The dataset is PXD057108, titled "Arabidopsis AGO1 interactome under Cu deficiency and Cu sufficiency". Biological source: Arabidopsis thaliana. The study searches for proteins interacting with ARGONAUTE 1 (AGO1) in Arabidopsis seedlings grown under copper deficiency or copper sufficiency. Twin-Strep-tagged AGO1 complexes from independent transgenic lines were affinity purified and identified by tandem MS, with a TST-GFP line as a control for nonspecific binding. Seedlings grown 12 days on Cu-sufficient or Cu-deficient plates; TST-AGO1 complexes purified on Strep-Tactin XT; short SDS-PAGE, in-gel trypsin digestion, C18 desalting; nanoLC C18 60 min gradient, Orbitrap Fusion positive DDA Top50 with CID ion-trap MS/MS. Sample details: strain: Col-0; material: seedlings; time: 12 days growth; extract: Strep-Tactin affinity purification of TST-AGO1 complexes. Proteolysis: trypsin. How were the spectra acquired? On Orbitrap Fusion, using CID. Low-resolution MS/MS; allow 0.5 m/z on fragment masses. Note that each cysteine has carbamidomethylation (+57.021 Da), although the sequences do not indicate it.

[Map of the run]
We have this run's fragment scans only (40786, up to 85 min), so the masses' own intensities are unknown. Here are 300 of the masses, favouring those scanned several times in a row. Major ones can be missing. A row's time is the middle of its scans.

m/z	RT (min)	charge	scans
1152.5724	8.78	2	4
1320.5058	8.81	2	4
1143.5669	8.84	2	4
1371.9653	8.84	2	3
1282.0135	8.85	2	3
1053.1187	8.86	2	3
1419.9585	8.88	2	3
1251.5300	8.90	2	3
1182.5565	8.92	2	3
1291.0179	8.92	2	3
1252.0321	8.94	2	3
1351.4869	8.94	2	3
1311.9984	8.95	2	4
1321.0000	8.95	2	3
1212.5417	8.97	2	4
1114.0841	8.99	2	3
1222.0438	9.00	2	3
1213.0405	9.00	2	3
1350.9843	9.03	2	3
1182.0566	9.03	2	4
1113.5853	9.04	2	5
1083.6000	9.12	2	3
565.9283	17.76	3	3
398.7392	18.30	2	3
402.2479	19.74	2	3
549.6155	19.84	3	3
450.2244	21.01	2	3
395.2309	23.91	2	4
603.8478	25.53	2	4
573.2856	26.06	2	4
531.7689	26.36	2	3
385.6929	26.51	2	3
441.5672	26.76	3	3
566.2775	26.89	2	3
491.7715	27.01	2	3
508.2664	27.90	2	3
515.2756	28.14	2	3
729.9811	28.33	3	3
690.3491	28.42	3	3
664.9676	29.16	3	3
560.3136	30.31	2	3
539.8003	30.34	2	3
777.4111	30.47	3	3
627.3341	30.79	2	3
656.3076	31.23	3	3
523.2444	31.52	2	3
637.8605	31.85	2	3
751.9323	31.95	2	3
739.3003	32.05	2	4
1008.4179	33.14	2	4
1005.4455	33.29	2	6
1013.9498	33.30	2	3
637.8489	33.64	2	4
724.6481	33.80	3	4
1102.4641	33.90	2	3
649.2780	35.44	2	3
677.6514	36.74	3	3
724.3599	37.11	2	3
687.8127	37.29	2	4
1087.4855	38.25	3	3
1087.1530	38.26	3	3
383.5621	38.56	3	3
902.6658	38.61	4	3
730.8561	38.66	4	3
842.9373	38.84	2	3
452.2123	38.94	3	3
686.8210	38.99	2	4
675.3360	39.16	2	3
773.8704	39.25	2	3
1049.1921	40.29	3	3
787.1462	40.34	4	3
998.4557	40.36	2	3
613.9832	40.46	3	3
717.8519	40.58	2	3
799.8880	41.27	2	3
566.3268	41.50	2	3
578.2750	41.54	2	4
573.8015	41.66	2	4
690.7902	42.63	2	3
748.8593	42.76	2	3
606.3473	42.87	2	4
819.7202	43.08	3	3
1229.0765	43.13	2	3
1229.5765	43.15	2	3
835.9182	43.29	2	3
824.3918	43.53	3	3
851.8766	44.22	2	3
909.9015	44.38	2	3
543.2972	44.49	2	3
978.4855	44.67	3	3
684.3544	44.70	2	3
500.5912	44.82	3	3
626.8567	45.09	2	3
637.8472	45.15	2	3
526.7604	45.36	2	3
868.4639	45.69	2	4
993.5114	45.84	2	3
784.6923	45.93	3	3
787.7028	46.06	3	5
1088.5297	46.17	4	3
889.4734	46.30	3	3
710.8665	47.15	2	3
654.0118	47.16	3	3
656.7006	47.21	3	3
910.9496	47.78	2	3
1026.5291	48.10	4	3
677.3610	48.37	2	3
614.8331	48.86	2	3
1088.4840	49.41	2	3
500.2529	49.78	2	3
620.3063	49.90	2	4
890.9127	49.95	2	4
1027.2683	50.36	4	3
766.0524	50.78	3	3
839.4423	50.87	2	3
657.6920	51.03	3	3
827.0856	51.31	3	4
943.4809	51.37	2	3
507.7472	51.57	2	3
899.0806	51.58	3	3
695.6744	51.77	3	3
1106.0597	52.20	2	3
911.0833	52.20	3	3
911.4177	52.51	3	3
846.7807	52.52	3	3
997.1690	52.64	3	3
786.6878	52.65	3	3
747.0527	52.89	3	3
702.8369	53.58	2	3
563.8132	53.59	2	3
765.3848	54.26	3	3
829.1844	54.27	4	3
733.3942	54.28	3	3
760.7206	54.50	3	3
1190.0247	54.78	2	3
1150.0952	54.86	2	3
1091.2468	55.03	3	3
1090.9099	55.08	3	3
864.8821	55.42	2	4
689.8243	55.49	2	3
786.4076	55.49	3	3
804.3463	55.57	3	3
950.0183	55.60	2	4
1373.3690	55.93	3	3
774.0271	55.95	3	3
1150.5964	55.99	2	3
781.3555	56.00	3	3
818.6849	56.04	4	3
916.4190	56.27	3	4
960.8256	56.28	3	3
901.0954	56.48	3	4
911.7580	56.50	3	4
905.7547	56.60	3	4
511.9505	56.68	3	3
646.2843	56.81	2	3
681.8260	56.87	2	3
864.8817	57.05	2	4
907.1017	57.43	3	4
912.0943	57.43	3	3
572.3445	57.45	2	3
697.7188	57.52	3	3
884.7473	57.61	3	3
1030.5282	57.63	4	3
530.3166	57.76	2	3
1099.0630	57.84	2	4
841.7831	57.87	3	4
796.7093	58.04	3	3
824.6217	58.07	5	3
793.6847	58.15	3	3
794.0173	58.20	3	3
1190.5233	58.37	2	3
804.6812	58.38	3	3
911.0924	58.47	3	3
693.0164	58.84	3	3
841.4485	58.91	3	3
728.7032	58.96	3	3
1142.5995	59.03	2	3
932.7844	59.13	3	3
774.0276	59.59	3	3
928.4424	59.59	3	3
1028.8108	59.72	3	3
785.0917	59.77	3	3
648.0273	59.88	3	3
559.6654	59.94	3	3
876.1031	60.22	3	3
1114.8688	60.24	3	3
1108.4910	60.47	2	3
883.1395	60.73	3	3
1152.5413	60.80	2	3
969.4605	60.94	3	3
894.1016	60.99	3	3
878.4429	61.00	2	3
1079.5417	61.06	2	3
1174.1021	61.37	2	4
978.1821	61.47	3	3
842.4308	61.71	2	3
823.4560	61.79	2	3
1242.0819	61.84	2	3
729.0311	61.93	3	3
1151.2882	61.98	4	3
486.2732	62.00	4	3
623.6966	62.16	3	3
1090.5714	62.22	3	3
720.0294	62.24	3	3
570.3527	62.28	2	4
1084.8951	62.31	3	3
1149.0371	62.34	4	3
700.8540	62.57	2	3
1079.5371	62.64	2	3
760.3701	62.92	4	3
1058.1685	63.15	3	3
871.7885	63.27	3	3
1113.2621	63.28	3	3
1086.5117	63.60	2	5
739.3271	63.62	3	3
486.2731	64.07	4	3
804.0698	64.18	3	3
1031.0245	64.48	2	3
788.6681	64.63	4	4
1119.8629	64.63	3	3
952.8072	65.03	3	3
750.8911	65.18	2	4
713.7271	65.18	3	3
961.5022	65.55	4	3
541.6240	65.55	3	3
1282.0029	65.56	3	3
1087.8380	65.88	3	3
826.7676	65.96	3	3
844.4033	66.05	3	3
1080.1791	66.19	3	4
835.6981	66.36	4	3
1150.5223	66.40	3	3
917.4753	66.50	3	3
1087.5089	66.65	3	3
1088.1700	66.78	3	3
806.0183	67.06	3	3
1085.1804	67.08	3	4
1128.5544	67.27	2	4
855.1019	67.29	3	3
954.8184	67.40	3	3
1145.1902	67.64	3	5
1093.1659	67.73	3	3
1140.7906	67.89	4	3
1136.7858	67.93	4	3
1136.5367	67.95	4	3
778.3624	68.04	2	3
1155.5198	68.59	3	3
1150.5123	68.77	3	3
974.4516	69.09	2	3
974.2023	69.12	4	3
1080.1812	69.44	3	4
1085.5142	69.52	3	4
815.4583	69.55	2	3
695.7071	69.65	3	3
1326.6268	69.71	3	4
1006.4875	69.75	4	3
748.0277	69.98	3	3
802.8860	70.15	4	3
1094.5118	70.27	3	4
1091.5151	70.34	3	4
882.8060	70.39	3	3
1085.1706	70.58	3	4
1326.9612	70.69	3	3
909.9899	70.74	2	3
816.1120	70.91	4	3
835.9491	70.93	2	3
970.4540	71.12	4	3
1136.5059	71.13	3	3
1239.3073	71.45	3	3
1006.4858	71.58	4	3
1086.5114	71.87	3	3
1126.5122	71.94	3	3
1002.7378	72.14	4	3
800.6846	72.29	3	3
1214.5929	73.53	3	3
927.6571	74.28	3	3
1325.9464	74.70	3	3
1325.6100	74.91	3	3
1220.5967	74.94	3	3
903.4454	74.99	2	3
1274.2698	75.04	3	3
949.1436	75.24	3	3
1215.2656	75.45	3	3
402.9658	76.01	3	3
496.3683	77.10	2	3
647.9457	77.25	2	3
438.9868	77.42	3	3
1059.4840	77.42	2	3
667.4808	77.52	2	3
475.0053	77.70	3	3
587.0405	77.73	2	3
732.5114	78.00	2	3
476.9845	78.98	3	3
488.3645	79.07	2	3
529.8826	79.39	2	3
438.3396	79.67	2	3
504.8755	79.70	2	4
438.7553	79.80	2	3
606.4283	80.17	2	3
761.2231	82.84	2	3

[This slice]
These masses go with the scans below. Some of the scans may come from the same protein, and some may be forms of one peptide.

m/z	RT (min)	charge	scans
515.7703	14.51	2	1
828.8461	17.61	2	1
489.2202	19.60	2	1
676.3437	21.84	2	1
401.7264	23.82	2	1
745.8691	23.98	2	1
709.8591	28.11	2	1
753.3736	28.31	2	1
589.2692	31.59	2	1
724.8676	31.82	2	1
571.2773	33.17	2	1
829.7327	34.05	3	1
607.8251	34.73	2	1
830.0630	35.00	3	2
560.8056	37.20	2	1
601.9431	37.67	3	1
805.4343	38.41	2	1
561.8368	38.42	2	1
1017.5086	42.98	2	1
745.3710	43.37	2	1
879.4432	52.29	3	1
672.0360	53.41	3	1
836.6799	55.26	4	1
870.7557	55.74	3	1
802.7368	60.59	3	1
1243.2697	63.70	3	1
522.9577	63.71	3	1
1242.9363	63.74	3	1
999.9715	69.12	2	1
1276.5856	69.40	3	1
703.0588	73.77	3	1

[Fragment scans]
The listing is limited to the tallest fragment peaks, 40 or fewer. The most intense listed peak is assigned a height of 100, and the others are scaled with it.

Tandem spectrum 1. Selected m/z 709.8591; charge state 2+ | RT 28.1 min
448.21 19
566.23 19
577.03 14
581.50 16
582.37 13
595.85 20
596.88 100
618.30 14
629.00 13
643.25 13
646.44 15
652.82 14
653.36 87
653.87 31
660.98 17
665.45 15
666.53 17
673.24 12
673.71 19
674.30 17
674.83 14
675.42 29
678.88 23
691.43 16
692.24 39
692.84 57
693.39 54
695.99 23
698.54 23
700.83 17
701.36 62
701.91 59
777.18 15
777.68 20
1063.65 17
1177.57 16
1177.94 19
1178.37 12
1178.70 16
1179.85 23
Peptide matches:
1. LKNGNDSLEICR (0.99)
Source protein: hypothetical protein (AT9943_LOCUS7852, A0A7G2EEC1)
Identified fragments:
* 448.21 = y3
* 653.36 = y11++
* 777.68 = y6
* 1063.65 = y9
* 1177.94 = y10

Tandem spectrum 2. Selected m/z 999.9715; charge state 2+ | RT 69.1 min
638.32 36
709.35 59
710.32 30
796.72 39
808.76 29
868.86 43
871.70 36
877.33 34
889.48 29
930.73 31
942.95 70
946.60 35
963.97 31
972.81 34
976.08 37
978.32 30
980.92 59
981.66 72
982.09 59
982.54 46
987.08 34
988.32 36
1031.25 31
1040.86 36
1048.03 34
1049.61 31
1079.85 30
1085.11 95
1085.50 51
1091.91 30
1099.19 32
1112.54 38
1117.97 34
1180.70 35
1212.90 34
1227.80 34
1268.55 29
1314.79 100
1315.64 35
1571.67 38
Peptide matches:
1. EGAGLGSLSDMDDLATTFAK (0.90)
Source protein: Protein PAT1 homolog 1 (PAT1H1, F4J077) (or a close relative)
Identified fragments:
* 638.32 = y6
* 871.70 = y17++
* 981.66 = y9
* 1112.54 = y10
* 1227.80 = y11
* 1314.79 = y12
* 1315.64 = y12 M+1
* 1571.67 = y15

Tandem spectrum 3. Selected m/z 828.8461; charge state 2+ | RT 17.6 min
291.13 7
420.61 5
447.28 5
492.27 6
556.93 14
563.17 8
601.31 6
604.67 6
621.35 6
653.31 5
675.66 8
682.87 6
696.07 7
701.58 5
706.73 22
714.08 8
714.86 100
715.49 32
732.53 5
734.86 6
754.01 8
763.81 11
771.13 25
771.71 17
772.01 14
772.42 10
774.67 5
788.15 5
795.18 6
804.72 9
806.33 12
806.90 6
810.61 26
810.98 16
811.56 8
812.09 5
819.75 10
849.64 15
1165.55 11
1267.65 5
Peptide matches:
1. SDSTTCGVNNSSDGQK (0.90)
Source protein: Transcription factor bHLH128 (BHLH128, Q8H102)
Identified fragments:
* 447.28 = y4
* 492.27 = b5
* 621.35 = y6
* 819.75 = precursor-H2O++
* 849.64 = y8
* 1165.55 = y11

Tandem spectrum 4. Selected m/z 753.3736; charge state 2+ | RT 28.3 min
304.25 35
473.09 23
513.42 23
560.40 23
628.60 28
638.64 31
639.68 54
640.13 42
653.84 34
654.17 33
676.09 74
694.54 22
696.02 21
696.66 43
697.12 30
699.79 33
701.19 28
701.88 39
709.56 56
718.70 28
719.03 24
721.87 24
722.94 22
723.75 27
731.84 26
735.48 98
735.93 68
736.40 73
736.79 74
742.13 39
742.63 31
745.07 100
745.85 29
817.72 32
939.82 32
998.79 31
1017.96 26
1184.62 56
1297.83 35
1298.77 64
Peptide matches:
1. HALSTGSFASTSSPR (0.90)
Source protein: ATP-dependent helicase BRM (BRM, Q6EVK6)
Identified fragments:
* 304.25 = b3-H2O
* 1184.62 = y12
* 1297.83 = y13

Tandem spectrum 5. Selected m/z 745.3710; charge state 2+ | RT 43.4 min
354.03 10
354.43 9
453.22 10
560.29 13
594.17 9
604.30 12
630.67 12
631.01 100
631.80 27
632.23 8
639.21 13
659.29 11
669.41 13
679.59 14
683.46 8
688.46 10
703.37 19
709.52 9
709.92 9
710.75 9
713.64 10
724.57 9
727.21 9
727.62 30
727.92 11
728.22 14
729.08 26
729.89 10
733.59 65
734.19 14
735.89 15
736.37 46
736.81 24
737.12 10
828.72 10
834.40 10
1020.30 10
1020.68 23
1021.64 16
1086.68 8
Peptide matches:
1. QGQGVWTEAESVAK (0.90)
Source protein: Mitochondrial import inner membrane translocase subunit TIM44-2 (TIM44-2, Q5XF06)
Identified fragments:
* 453.22 = b5-NH3
* 604.30 = y6
* 639.21 = b6-NH3
* 733.59 = y7
* 736.37 = precursor-H2O++
* 834.40 = y8
* 1020.68 = y9
* 1021.64 = y9 M+1
* 1086.68 = b10

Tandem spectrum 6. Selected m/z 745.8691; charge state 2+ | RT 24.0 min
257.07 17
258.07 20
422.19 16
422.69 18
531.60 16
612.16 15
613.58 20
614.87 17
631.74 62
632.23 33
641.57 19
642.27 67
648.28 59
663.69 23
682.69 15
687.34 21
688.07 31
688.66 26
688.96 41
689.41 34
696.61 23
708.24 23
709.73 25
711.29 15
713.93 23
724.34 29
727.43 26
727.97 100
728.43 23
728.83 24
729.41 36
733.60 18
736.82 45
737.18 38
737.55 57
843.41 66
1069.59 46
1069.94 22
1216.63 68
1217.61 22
Peptide matches:
1. IRGEADSNPEFQK (0.99)
Source protein: Mitochondrial import inner membrane translocase subunit TIM44-2 (TIM44-2, Q5XF06)
Identified fragments:
* 257.07 = y2-H2O
* 258.07 = y2-NH3
* 422.19 = y3
* 642.27 = b6
* 648.28 = y5
* 689.41 = y12++
* 711.29 = b7-H2O
* 729.41 = b7
* 736.82 = precursor-H2O++
* 843.41 = b8
* 1069.59 = b10
* 1216.63 = b11
* 1217.61 = b11 M+1

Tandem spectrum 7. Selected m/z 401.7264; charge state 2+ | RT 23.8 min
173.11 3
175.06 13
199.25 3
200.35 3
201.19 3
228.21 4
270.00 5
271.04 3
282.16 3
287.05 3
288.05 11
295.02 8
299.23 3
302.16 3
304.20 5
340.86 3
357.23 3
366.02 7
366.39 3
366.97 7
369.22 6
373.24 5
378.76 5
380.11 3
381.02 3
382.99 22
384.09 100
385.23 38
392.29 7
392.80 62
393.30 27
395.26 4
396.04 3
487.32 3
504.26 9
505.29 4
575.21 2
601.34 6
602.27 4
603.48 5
Peptide matches:
1. QAVSIER (0.40)
Source protein: Paired amphipathic helix protein Sin3-like 3 (SNL3, O48686) (or a close relative), if the peptide is right
Identified fragments:
* 175.06 = y1
* 282.16 = b3-NH3
* 299.23 = b3
* 304.20 = y2
* 369.22 = b4-NH3
* 392.80 = precursor-H2O++
* 504.26 = y4
* 603.48 = y5

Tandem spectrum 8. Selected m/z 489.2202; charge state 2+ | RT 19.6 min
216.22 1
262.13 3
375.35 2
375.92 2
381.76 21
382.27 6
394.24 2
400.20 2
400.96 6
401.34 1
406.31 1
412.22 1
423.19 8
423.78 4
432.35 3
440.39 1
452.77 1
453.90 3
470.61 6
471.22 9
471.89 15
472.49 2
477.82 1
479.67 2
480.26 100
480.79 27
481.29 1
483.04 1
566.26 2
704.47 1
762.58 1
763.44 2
Peptide matches:
1. GGTPVCCAR (0.90)
Source protein: Flowering time control protein FPA (FPA, Q8LPQ9)
Identified fragments:
* 381.76 = y6++
* 423.19 = y7-H2O++
* 432.35 = y7++
* 480.26 = precursor-H2O++
* 566.26 = y4

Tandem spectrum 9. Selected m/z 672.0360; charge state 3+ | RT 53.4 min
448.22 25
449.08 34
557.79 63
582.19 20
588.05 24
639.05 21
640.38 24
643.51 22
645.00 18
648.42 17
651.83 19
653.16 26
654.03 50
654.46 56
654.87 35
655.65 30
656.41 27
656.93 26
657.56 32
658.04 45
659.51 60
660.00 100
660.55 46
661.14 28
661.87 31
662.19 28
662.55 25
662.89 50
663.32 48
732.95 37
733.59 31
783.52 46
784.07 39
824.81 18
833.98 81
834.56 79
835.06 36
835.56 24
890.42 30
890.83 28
Peptide matches:
1. FSITTFSPAGVAITSTGTKK (0.90)
Source protein: Mitochondrial outer membrane protein porin 1 (VDAC1, Q9SRH5)
Identified fragments:
* 449.08 = b4
* 659.51 = y14++
* 732.95 = y15++
* 783.52 = y16++
* 784.07 = b7
* 833.98 = y17++
* 890.42 = y18++

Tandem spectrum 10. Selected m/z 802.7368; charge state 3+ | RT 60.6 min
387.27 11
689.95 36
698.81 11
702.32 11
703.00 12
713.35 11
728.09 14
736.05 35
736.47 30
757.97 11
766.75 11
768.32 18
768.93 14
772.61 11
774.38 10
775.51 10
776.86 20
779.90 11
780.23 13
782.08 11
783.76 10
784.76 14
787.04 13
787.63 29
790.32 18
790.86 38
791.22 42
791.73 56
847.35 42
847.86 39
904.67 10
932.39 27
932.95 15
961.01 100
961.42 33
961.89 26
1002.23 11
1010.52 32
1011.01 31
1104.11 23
Peptide matches:
1. SLWVGGIGPNVSKDDLEEEFSK (0.60)
Source protein: Flowering time control protein FPA (FPA, Q8LPQ9), if the peptide is right
Identified fragments:
* 387.27 = b3
* 713.35 = b7 or y12++
* 736.05 = y20+++
* 768.32 = y6
* 847.35 = y15++
* 932.39 = y17++
* 961.01 = y18++
* 1010.52 = y19++

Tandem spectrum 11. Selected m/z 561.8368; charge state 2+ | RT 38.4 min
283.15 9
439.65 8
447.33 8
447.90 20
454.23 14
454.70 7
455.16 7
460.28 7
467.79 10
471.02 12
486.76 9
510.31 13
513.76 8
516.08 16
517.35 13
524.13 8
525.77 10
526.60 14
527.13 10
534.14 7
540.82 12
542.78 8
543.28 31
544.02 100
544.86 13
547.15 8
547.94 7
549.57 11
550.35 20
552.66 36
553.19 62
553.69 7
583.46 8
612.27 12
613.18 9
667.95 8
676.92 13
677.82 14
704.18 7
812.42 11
Peptide matches:
1. GPGVQTPVIVR (0.35)
Source protein: Catalase-1 (CAT1, Q96528), if the peptide is right
Identified fragments:
* 283.15 = a4
* 447.33 = y8-H2O++
* 553.19 = precursor-H2O++
* 583.46 = y5
* 812.42 = y7

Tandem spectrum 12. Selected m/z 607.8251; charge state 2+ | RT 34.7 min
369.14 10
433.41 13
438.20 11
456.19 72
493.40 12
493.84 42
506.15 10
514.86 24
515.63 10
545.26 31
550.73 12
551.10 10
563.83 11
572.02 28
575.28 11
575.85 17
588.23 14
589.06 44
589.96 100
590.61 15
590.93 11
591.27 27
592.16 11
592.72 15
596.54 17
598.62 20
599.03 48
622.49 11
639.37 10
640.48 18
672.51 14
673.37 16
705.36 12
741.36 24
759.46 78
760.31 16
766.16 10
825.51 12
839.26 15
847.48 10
Peptide matches:
1. SVLGVSSEPSPR (0.75)
Source protein: Zinc finger CCCH domain-containing protein 44 (At3g51120, Q9SD34), if the peptide is right
Identified fragments:
* 438.20 = b5-H2O or y4-H2O
* 456.19 = y4 or b5
* 514.86 = y10++
* 599.03 = precursor-H2O++
* 672.51 = y6
* 741.36 = b8-H2O or y7-H2O
* 759.46 = y7
* 760.31 = y7 M+1

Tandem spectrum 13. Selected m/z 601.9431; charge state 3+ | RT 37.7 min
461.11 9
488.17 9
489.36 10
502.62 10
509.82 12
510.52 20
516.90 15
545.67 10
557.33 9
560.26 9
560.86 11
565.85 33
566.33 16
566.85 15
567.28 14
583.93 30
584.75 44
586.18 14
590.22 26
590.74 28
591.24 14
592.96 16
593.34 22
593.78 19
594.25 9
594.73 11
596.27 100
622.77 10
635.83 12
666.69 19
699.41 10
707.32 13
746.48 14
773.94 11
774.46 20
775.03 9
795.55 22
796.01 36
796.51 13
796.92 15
Peptide matches:
1. QESQSNPLHYMDQAR (0.99)
Source protein: Flowering time control protein FPA (FPA, Q8LPQ9)
Identified fragments:
* 489.36 = y4
* 560.26 = b5
* 565.85 = y9++
* 583.93 = b10-H2O++
* 592.96 = b10++
* 596.27 = precursor-H2O+++
* 622.77 = y10++
* 773.94 = y13++

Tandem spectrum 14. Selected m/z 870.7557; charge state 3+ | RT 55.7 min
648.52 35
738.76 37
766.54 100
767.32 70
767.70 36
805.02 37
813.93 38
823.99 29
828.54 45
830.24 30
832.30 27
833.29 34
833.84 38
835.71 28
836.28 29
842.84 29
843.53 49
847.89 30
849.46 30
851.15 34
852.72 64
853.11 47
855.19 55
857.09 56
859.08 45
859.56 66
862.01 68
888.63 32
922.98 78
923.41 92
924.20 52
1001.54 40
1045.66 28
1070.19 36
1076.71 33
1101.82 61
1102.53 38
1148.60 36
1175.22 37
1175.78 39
Peptide matches:
1. YNTHDEAALAIQM(+15.99)GNAQPFLFSR (0.60)
Source protein: Oligouridylate-binding protein 1A (UBP1A, Q9SYG4), if the peptide is right
Identified fragments:
* 766.54 = y6 or b14++
* 855.19 = y15++
* 859.08 = b16++
* 923.41 = b17++
* 1101.82 = b20++
* 1175.22 = b21++

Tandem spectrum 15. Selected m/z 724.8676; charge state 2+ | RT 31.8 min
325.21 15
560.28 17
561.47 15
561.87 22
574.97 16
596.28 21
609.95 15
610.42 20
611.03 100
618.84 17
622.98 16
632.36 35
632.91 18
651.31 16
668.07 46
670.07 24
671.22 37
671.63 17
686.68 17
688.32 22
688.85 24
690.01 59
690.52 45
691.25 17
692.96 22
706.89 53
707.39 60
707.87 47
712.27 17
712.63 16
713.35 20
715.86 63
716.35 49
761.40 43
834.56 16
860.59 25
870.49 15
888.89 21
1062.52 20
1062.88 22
Peptide matches:
1. LGSETTVEAGTVER (0.99)
Source protein: Zinc finger CCCH domain-containing protein 44 (At3g51120, Q9SD34)
Identified fragments:
* 596.28 = y11++
* 632.36 = y6
* 688.32 = b7
* 715.86 = precursor-H2O++
* 761.40 = y7
* 860.59 = y8
* 870.49 = b9-H2O
* 1062.52 = y10

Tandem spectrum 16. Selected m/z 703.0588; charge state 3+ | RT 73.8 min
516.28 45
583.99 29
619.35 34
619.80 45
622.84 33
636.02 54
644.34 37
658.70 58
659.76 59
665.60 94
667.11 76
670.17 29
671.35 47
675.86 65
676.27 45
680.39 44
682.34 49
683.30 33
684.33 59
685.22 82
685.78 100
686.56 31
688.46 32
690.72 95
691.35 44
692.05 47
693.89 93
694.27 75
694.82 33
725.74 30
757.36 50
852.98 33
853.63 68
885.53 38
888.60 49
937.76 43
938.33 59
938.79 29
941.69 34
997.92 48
Peptide matches:
1. YQSTLQFAANLLLQIQQK (0.60)
Source protein: Flowering time control protein FPA (FPA, Q8LPQ9), if the peptide is right
Identified fragments:
* 516.28 = y4
* 619.35 = b11++
* 644.34 = y5
* 675.86 = b12++
* 693.89 = y12++
* 757.36 = y6
* 852.98 = b15++

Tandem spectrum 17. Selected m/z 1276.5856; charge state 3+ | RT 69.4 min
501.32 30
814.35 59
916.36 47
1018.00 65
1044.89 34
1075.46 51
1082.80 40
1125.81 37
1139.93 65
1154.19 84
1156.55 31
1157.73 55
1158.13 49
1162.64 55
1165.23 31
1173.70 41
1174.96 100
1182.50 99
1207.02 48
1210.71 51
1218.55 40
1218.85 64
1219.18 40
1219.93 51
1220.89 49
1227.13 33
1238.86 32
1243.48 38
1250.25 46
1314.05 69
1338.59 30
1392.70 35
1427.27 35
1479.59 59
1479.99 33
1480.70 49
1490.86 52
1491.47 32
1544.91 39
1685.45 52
Peptide matches:
1. SSPADFFTYLASDKNNFSLNQPTSDYSPQGGSNGGR via the M+1 peak (0.60)
Source protein: Transcription factor bHLH128 (BHLH128, Q8H102), if the peptide is right
Identified fragments:
* 916.36 = y10
* 1174.96 = b21++
* 1218.55 = y34+++
* 1314.05 = y25++
* 1479.59 = y15
* 1685.45 = y31++

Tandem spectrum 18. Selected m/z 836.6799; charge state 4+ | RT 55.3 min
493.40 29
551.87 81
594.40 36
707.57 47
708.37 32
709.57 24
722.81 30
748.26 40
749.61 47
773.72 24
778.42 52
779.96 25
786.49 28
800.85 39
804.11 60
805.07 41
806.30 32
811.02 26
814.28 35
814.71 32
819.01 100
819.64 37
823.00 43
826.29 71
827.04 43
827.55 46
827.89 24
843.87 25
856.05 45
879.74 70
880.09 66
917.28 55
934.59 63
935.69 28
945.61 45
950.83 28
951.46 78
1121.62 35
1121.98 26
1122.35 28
Peptide matches:
1. DLLYKDHNSDQKFSITTFSPAGVAITSTGTK via the M+1 peak (0.80)
Source protein: Mitochondrial outer membrane protein porin 1 (VDAC1, Q9SRH5), if the peptide is right
Identified fragments:
* 493.40 = y5
* 594.40 = y6
* 707.57 = y7
* 778.42 = y8
* 804.11 = b21+++
* 823.00 = b22+++
* 856.05 = b23+++
* 879.74 = b24+++
* 934.59 = y10
* 935.69 = y10 M+1
* 950.83 = b26+++

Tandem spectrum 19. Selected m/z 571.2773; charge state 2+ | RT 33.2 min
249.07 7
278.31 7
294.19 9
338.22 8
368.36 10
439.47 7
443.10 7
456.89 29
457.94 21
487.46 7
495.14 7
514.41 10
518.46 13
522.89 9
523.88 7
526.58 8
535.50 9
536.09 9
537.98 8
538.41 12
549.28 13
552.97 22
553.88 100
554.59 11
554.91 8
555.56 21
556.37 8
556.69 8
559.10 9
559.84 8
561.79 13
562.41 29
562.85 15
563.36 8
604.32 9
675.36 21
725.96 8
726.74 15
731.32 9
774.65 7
Peptide matches:
1. YGFVHYAER (0.90)
Source protein: RRM domain-containing protein (C24_LOCUS15513, A0A5S9XK88)
Identified fragments:
* 338.22 = y5++
* 368.36 = b3
* 538.41 = y4
* 562.41 = precursor-H2O++
* 604.32 = b5
* 675.36 = y5
* 774.65 = y6

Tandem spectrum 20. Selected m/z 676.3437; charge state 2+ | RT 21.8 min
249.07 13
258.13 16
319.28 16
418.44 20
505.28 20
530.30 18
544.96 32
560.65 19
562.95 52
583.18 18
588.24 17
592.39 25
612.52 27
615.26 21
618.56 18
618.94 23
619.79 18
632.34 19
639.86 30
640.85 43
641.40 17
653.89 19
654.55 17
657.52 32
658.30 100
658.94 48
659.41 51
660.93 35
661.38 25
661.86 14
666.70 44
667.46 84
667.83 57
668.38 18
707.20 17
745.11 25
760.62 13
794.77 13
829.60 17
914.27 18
Peptide matches:
1. SVASSTQVSSPSSK (0.99)
Source protein: Kinesin-like protein KIN-14B (KIN14B, Q9FKP4)
Identified fragments:
* 258.13 = b3
* 505.28 = y5
* 592.39 = y6
* 661.38 = b7
* 667.46 = precursor-H2O++

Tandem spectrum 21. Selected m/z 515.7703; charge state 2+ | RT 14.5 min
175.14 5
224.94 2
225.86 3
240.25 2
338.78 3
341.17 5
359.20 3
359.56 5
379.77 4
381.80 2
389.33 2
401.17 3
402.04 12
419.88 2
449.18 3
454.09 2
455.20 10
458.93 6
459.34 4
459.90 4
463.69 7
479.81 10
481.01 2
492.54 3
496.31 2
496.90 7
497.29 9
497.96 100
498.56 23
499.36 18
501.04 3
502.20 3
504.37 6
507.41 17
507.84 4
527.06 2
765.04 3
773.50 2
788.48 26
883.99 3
Peptide matches:
1. NKGNIDGNAK (0.99)
Source protein: Probable phosphoglucomutase, cytoplasmic 1 (At1g23190, O49299)
Identified fragments:
* 389.33 = y4
* 458.93 = y9++
* 504.37 = y5
* 788.48 = y8

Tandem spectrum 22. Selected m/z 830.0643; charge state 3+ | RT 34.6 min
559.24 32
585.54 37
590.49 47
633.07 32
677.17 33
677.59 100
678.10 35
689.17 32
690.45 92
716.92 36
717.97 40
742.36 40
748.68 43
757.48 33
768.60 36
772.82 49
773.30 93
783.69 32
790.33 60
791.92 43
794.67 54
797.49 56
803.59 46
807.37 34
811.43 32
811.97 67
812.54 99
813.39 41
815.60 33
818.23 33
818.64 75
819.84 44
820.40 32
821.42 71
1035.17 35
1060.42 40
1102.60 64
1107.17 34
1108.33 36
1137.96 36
Peptide matches:
1. VFHLAGNNQQGGFGGSQQQQEQK via the M+1 peak (0.35)
Source protein: 12S seed storage protein CRC (CRC, Q96318), if the peptide is right
Identified fragments:
* 633.07 = y11++
* 818.23 = y15++
* 1060.42 = y9
* 1107.17 = b21++

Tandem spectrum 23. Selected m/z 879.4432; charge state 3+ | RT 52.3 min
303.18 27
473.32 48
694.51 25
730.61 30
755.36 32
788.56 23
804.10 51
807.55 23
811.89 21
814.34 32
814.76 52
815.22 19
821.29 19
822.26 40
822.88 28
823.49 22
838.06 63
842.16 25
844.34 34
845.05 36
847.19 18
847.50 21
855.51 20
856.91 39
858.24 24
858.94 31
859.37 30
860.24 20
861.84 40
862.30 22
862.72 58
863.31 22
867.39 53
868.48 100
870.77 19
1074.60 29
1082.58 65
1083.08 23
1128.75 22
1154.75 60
Peptide matches:
1. CVLSHPQALDQCVNSLNNLGIQR (0.90)
Source protein: Arogenate dehydratase/prephenate dehydratase 1, chloroplastic (ADT1, Q9SA96)
Identified fragments:
* 303.18 = y2
* 473.32 = y4
* 694.51 = y12++ or b6
* 811.89 = b14++
* 814.76 = y7
* 822.26 = b7
* 855.51 = b15++
* 1082.58 = b19++
* 1128.75 = y10

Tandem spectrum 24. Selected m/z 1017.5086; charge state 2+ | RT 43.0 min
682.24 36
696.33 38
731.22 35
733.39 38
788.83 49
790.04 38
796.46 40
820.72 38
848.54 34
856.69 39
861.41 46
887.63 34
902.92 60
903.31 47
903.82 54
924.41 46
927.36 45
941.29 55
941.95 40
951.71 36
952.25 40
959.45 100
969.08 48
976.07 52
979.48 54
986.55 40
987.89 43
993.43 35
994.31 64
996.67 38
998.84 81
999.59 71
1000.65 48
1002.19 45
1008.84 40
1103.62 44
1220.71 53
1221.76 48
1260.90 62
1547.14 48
Peptide matches:
1. LINELSGSDSSPTTNTIER (0.60)
Source protein: Basic leucine zipper 25 (BZIP25, Q9M1G6), if the peptide is right
Identified fragments:
* 733.39 = y6
* 796.46 = b8-H2O
* 1008.84 = precursor-H2O++
* 1103.62 = b11
* 1220.71 = y11
* 1221.76 = y11 M+1

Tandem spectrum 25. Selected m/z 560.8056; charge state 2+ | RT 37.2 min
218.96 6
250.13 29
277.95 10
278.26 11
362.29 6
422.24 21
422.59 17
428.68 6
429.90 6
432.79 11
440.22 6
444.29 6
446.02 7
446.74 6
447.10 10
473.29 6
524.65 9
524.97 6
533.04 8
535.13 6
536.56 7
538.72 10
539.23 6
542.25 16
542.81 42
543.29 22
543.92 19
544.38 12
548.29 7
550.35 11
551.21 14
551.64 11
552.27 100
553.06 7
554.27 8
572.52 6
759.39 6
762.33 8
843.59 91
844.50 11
Peptide matches:
1. NYPISIASQK (0.90)
Source protein: Paired amphipathic helix protein Sin3-like 3 (SNL3, O48686)
Identified fragments:
* 250.13 = a2
* 278.26 = b2
* 362.29 = y3
* 422.24 = y8++
* 551.64 = precursor-H2O++
* 759.39 = b7
* 843.59 = y8
* 844.50 = y8 M+1

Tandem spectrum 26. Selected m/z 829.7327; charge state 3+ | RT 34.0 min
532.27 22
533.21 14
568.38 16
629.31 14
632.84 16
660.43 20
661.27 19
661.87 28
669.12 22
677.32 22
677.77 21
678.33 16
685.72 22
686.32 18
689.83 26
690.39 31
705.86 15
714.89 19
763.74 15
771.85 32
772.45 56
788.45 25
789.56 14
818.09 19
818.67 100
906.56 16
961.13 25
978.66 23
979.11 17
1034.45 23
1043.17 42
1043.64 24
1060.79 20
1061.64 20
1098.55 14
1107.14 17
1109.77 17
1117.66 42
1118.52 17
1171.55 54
Peptide matches:
1. VFHLAGNNQQGGFGGSQQQQEQK (0.99)
Source protein: 12S seed storage protein CRC (CRC, Q96318)
Identified fragments:
* 532.27 = y4
* 568.38 = b5
* 632.84 = y11++
* 660.43 = y5
* 689.83 = y13++
* 788.45 = y6
* 789.56 = y6 M+1
* 818.09 = y15++
* 978.66 = b19++
* 1043.64 = y20-H2O++ or y9-NH3
* 1107.14 = b21++
* 1109.77 = b10
* 1117.66 = y10
* 1118.52 = y10 M+1

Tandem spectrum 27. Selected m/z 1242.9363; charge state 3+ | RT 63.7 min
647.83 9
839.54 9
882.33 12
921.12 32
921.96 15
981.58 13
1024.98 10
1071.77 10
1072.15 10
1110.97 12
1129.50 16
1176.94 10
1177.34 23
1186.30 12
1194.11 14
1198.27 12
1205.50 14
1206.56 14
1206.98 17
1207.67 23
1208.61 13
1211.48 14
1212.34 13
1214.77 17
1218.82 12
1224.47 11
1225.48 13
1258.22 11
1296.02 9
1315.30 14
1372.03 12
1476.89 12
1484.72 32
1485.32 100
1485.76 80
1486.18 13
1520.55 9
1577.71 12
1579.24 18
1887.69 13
Peptide matches:
1. ELSNEDAPENNPQFTTVYVGNLSPEVTQLDLHR (0.90)
Source protein: Oligouridylate-binding protein 1A (UBP1A, Q9SYG4)
Identified fragments:
* 647.83 = y11++ or y17+++
* 839.54 = y15++ or b8-NH3
* 882.33 = y7
* 921.12 = y16++
* 981.58 = y8
* 1071.77 = y19++
* 1207.67 = y10
* 1208.61 = y10 M+1
* 1372.03 = y24++
* 1484.72 = y26++
* 1520.55 = y27++
* 1577.71 = y28++

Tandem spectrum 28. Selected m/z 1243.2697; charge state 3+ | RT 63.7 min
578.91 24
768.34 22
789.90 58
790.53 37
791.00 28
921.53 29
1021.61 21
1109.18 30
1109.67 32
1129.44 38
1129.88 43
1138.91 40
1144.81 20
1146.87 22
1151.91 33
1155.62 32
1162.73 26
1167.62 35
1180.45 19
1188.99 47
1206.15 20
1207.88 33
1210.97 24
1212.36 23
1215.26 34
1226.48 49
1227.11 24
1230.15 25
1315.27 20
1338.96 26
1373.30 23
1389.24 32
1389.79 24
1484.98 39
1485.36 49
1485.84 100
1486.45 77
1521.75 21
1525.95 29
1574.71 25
Peptide matches:
1. ELSNEDAPENNPQFTTVYVGN(+0.98)LSPEVTQLDLHR (0.30)
2. ELSNEDAPENNPQFTTVYVGNLSPEVTQ(+0.98)LDLHR (0.10)
3. ELSNEDAPENN(+0.98)PQFTTVYVGNLSPEVTQLDLHR (0.05)
4. ELSNEDAPENNPQ(+0.98)FTTVYVGNLSPEVTQLDLHR (0.05)
Source protein: Oligouridylate-binding protein 1A (UBP1A, Q9SYG4), if the peptide is right
Identified fragments, assuming the first:
* 790.53 = y14++
* 921.53 = y16++
* 1021.61 = y18++
* 1151.91 = b21-H2O++
* 1162.73 = y31+++
* 1207.88 = y10
* 1315.27 = y23++
* 1389.79 = y12-H2O
* 1485.36 = y26++

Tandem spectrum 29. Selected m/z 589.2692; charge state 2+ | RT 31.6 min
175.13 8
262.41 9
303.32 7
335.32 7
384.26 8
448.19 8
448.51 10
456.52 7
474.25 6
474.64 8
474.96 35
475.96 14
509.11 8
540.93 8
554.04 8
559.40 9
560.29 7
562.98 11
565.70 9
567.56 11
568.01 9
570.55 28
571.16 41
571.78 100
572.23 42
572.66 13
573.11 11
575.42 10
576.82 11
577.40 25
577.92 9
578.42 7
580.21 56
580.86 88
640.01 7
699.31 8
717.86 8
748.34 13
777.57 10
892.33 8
Peptide matches:
1. NGNDSLEICR (0.99)
Source protein: hypothetical protein (AT9943_LOCUS7852, A0A7G2EEC1)
Identified fragments:
* 175.13 = y1
* 335.32 = y2
* 384.26 = b4-NH3
* 448.51 = y3
* 559.40 = y4-H2O
* 577.40 = y4
* 580.21 = precursor-H2O++
* 777.57 = y6
* 892.33 = y7

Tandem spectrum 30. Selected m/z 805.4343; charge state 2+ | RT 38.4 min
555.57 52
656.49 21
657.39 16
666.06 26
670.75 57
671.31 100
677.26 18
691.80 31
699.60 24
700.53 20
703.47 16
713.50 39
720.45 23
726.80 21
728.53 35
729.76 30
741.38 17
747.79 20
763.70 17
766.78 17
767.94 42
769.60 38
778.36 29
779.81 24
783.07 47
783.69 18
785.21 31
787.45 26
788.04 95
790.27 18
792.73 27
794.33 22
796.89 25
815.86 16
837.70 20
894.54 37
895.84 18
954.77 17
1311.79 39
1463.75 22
Peptide matches:
1. DQRDGVGPSPEILVK (0.90)
Source protein: U-box domain-containing protein 4 (PUB4, O22193)
Identified fragments:
* 671.31 = b6
* 728.53 = b7
* 747.79 = y14++
* 785.21 = y7
* 1463.75 = b14

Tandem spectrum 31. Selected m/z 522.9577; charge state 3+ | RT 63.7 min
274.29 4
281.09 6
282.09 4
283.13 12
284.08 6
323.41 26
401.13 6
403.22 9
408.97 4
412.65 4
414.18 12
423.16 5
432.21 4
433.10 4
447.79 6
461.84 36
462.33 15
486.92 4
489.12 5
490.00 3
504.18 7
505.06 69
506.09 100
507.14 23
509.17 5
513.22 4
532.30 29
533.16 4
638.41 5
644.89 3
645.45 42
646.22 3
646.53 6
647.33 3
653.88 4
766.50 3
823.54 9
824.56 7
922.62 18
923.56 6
Peptide matches:
1. LFYTLGAGVIEEVR (0.99)
Source protein: Oligouridylate-binding protein 1A (UBP1A, Q9SYG4)
Identified fragments:
* 274.29 = y2
* 323.41 = y5++
* 403.22 = y3
* 461.84 = b9++
* 532.30 = y4
* 533.16 = y4 M+1
* 638.41 = b5
* 645.45 = y5
* 653.88 = y12++
* 766.50 = b7
* 823.54 = b8
* 922.62 = b9
* 923.56 = b9 M+1

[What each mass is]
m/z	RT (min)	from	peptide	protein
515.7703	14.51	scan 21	NKGNIDGNAK	At1g23190
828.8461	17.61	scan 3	SDSTTCGVNNSSDGQK	BHLH128
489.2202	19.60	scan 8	GGTPVCCAR	FPA
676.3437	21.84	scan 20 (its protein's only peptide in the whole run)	SVASSTQVSSPSSK	KIN14B (rests on one peptide)
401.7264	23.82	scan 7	QAVSIER (only a guess)	SNL3 (or a close relative), if the peptide is right
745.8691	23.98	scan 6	IRGEADSNPEFQK	TIM44-2
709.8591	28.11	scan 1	LKNGNDSLEICR	hypothetical protein (A0A7G2EEC1)
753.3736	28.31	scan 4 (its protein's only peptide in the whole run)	HALSTGSFASTSSPR	BRM (rests on one peptide)
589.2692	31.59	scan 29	NGNDSLEICR	hypothetical protein (A0A7G2EEC1)
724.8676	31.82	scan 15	LGSETTVEAGTVER	At3g51120
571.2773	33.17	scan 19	YGFVHYAER	RRM domain-containing protein (A0A5S9XK88)
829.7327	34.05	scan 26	VFHLAGNNQQGGFGGSQQQQEQK	CRC
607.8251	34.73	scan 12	SVLGVSSEPSPR (uncertain)	At3g51120, if the peptide is right
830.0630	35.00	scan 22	VFHLAGNNQQGGFGGSQQQQEQK via the M+1 peak (only a guess)	CRC, if the peptide is right
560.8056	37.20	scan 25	NYPISIASQK	SNL3
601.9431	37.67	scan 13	QESQSNPLHYMDQAR	FPA
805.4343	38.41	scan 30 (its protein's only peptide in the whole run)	DQRDGVGPSPEILVK	PUB4 (rests on one peptide)
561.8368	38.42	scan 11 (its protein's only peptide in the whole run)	GPGVQTPVIVR (only a guess)	CAT1, if the peptide is right (rests on one peptide)
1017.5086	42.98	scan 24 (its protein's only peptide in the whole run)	LINELSGSDSSPTTNTIER (uncertain)	BZIP25, if the peptide is right (rests on one peptide)
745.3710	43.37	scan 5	QGQGVWTEAESVAK	TIM44-2
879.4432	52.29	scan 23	CVLSHPQALDQCVNSLNNLGIQR	ADT1
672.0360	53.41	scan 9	FSITTFSPAGVAITSTGTKK	VDAC1
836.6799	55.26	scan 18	DLLYKDHNSDQKFSITTFSPAGVAITSTGTK via the M+1 peak (uncertain)	VDAC1, if the peptide is right
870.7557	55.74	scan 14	YNTHDEAALAIQM(+15.99)GNAQPFLFSR (uncertain)	UBP1A, if the peptide is right
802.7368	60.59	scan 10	SLWVGGIGPNVSKDDLEEEFSK (uncertain)	FPA, if the peptide is right
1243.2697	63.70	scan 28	ELSNEDAPENNPQFTTVYVGN(+0.98)LSPEVTQLDLHR (only a guess)	UBP1A, if the peptide is right
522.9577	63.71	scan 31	LFYTLGAGVIEEVR	UBP1A
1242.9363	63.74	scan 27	ELSNEDAPENNPQFTTVYVGNLSPEVTQLDLHR	UBP1A
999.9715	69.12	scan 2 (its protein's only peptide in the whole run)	EGAGLGSLSDMDDLATTFAK	PAT1H1 (or a close relative) (rests on one peptide)
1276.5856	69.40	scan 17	SSPADFFTYLASDKNNFSLNQPTSDYSPQGGSNGGR via the M+1 peak (uncertain)	BHLH128, if the peptide is right
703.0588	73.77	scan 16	YQSTLQFAANLLLQIQQK (uncertain)	FPA, if the peptide is right

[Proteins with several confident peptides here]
- Scans 1 and 29: 2 peptides of hypothetical protein (AT9943_LOCUS7852, A0A7G2EEC1). These scans cover residues 49-60 of its 2252 residues.
- Scans 5 and 6: 2 peptides of Mitochondrial import inner membrane translocase subunit TIM44-2 (TIM44-2, Q5XF06). These scans cover residues 55-67 and 100-113 of its 469 residues.
- Scans 8 and 13: 2 peptides of Flowering time control protein FPA (FPA, Q8LPQ9). These scans cover residues 448-456 and 574-588 of its 901 residues. Scans 10 and 16 may belong here too.
- Scans 27 and 31: 2 peptides of Oligouridylate-binding protein 1A (UBP1A, Q9SYG4). These scans cover residues 255-301 of its 426 residues. Scans 14 and 28 may belong here too.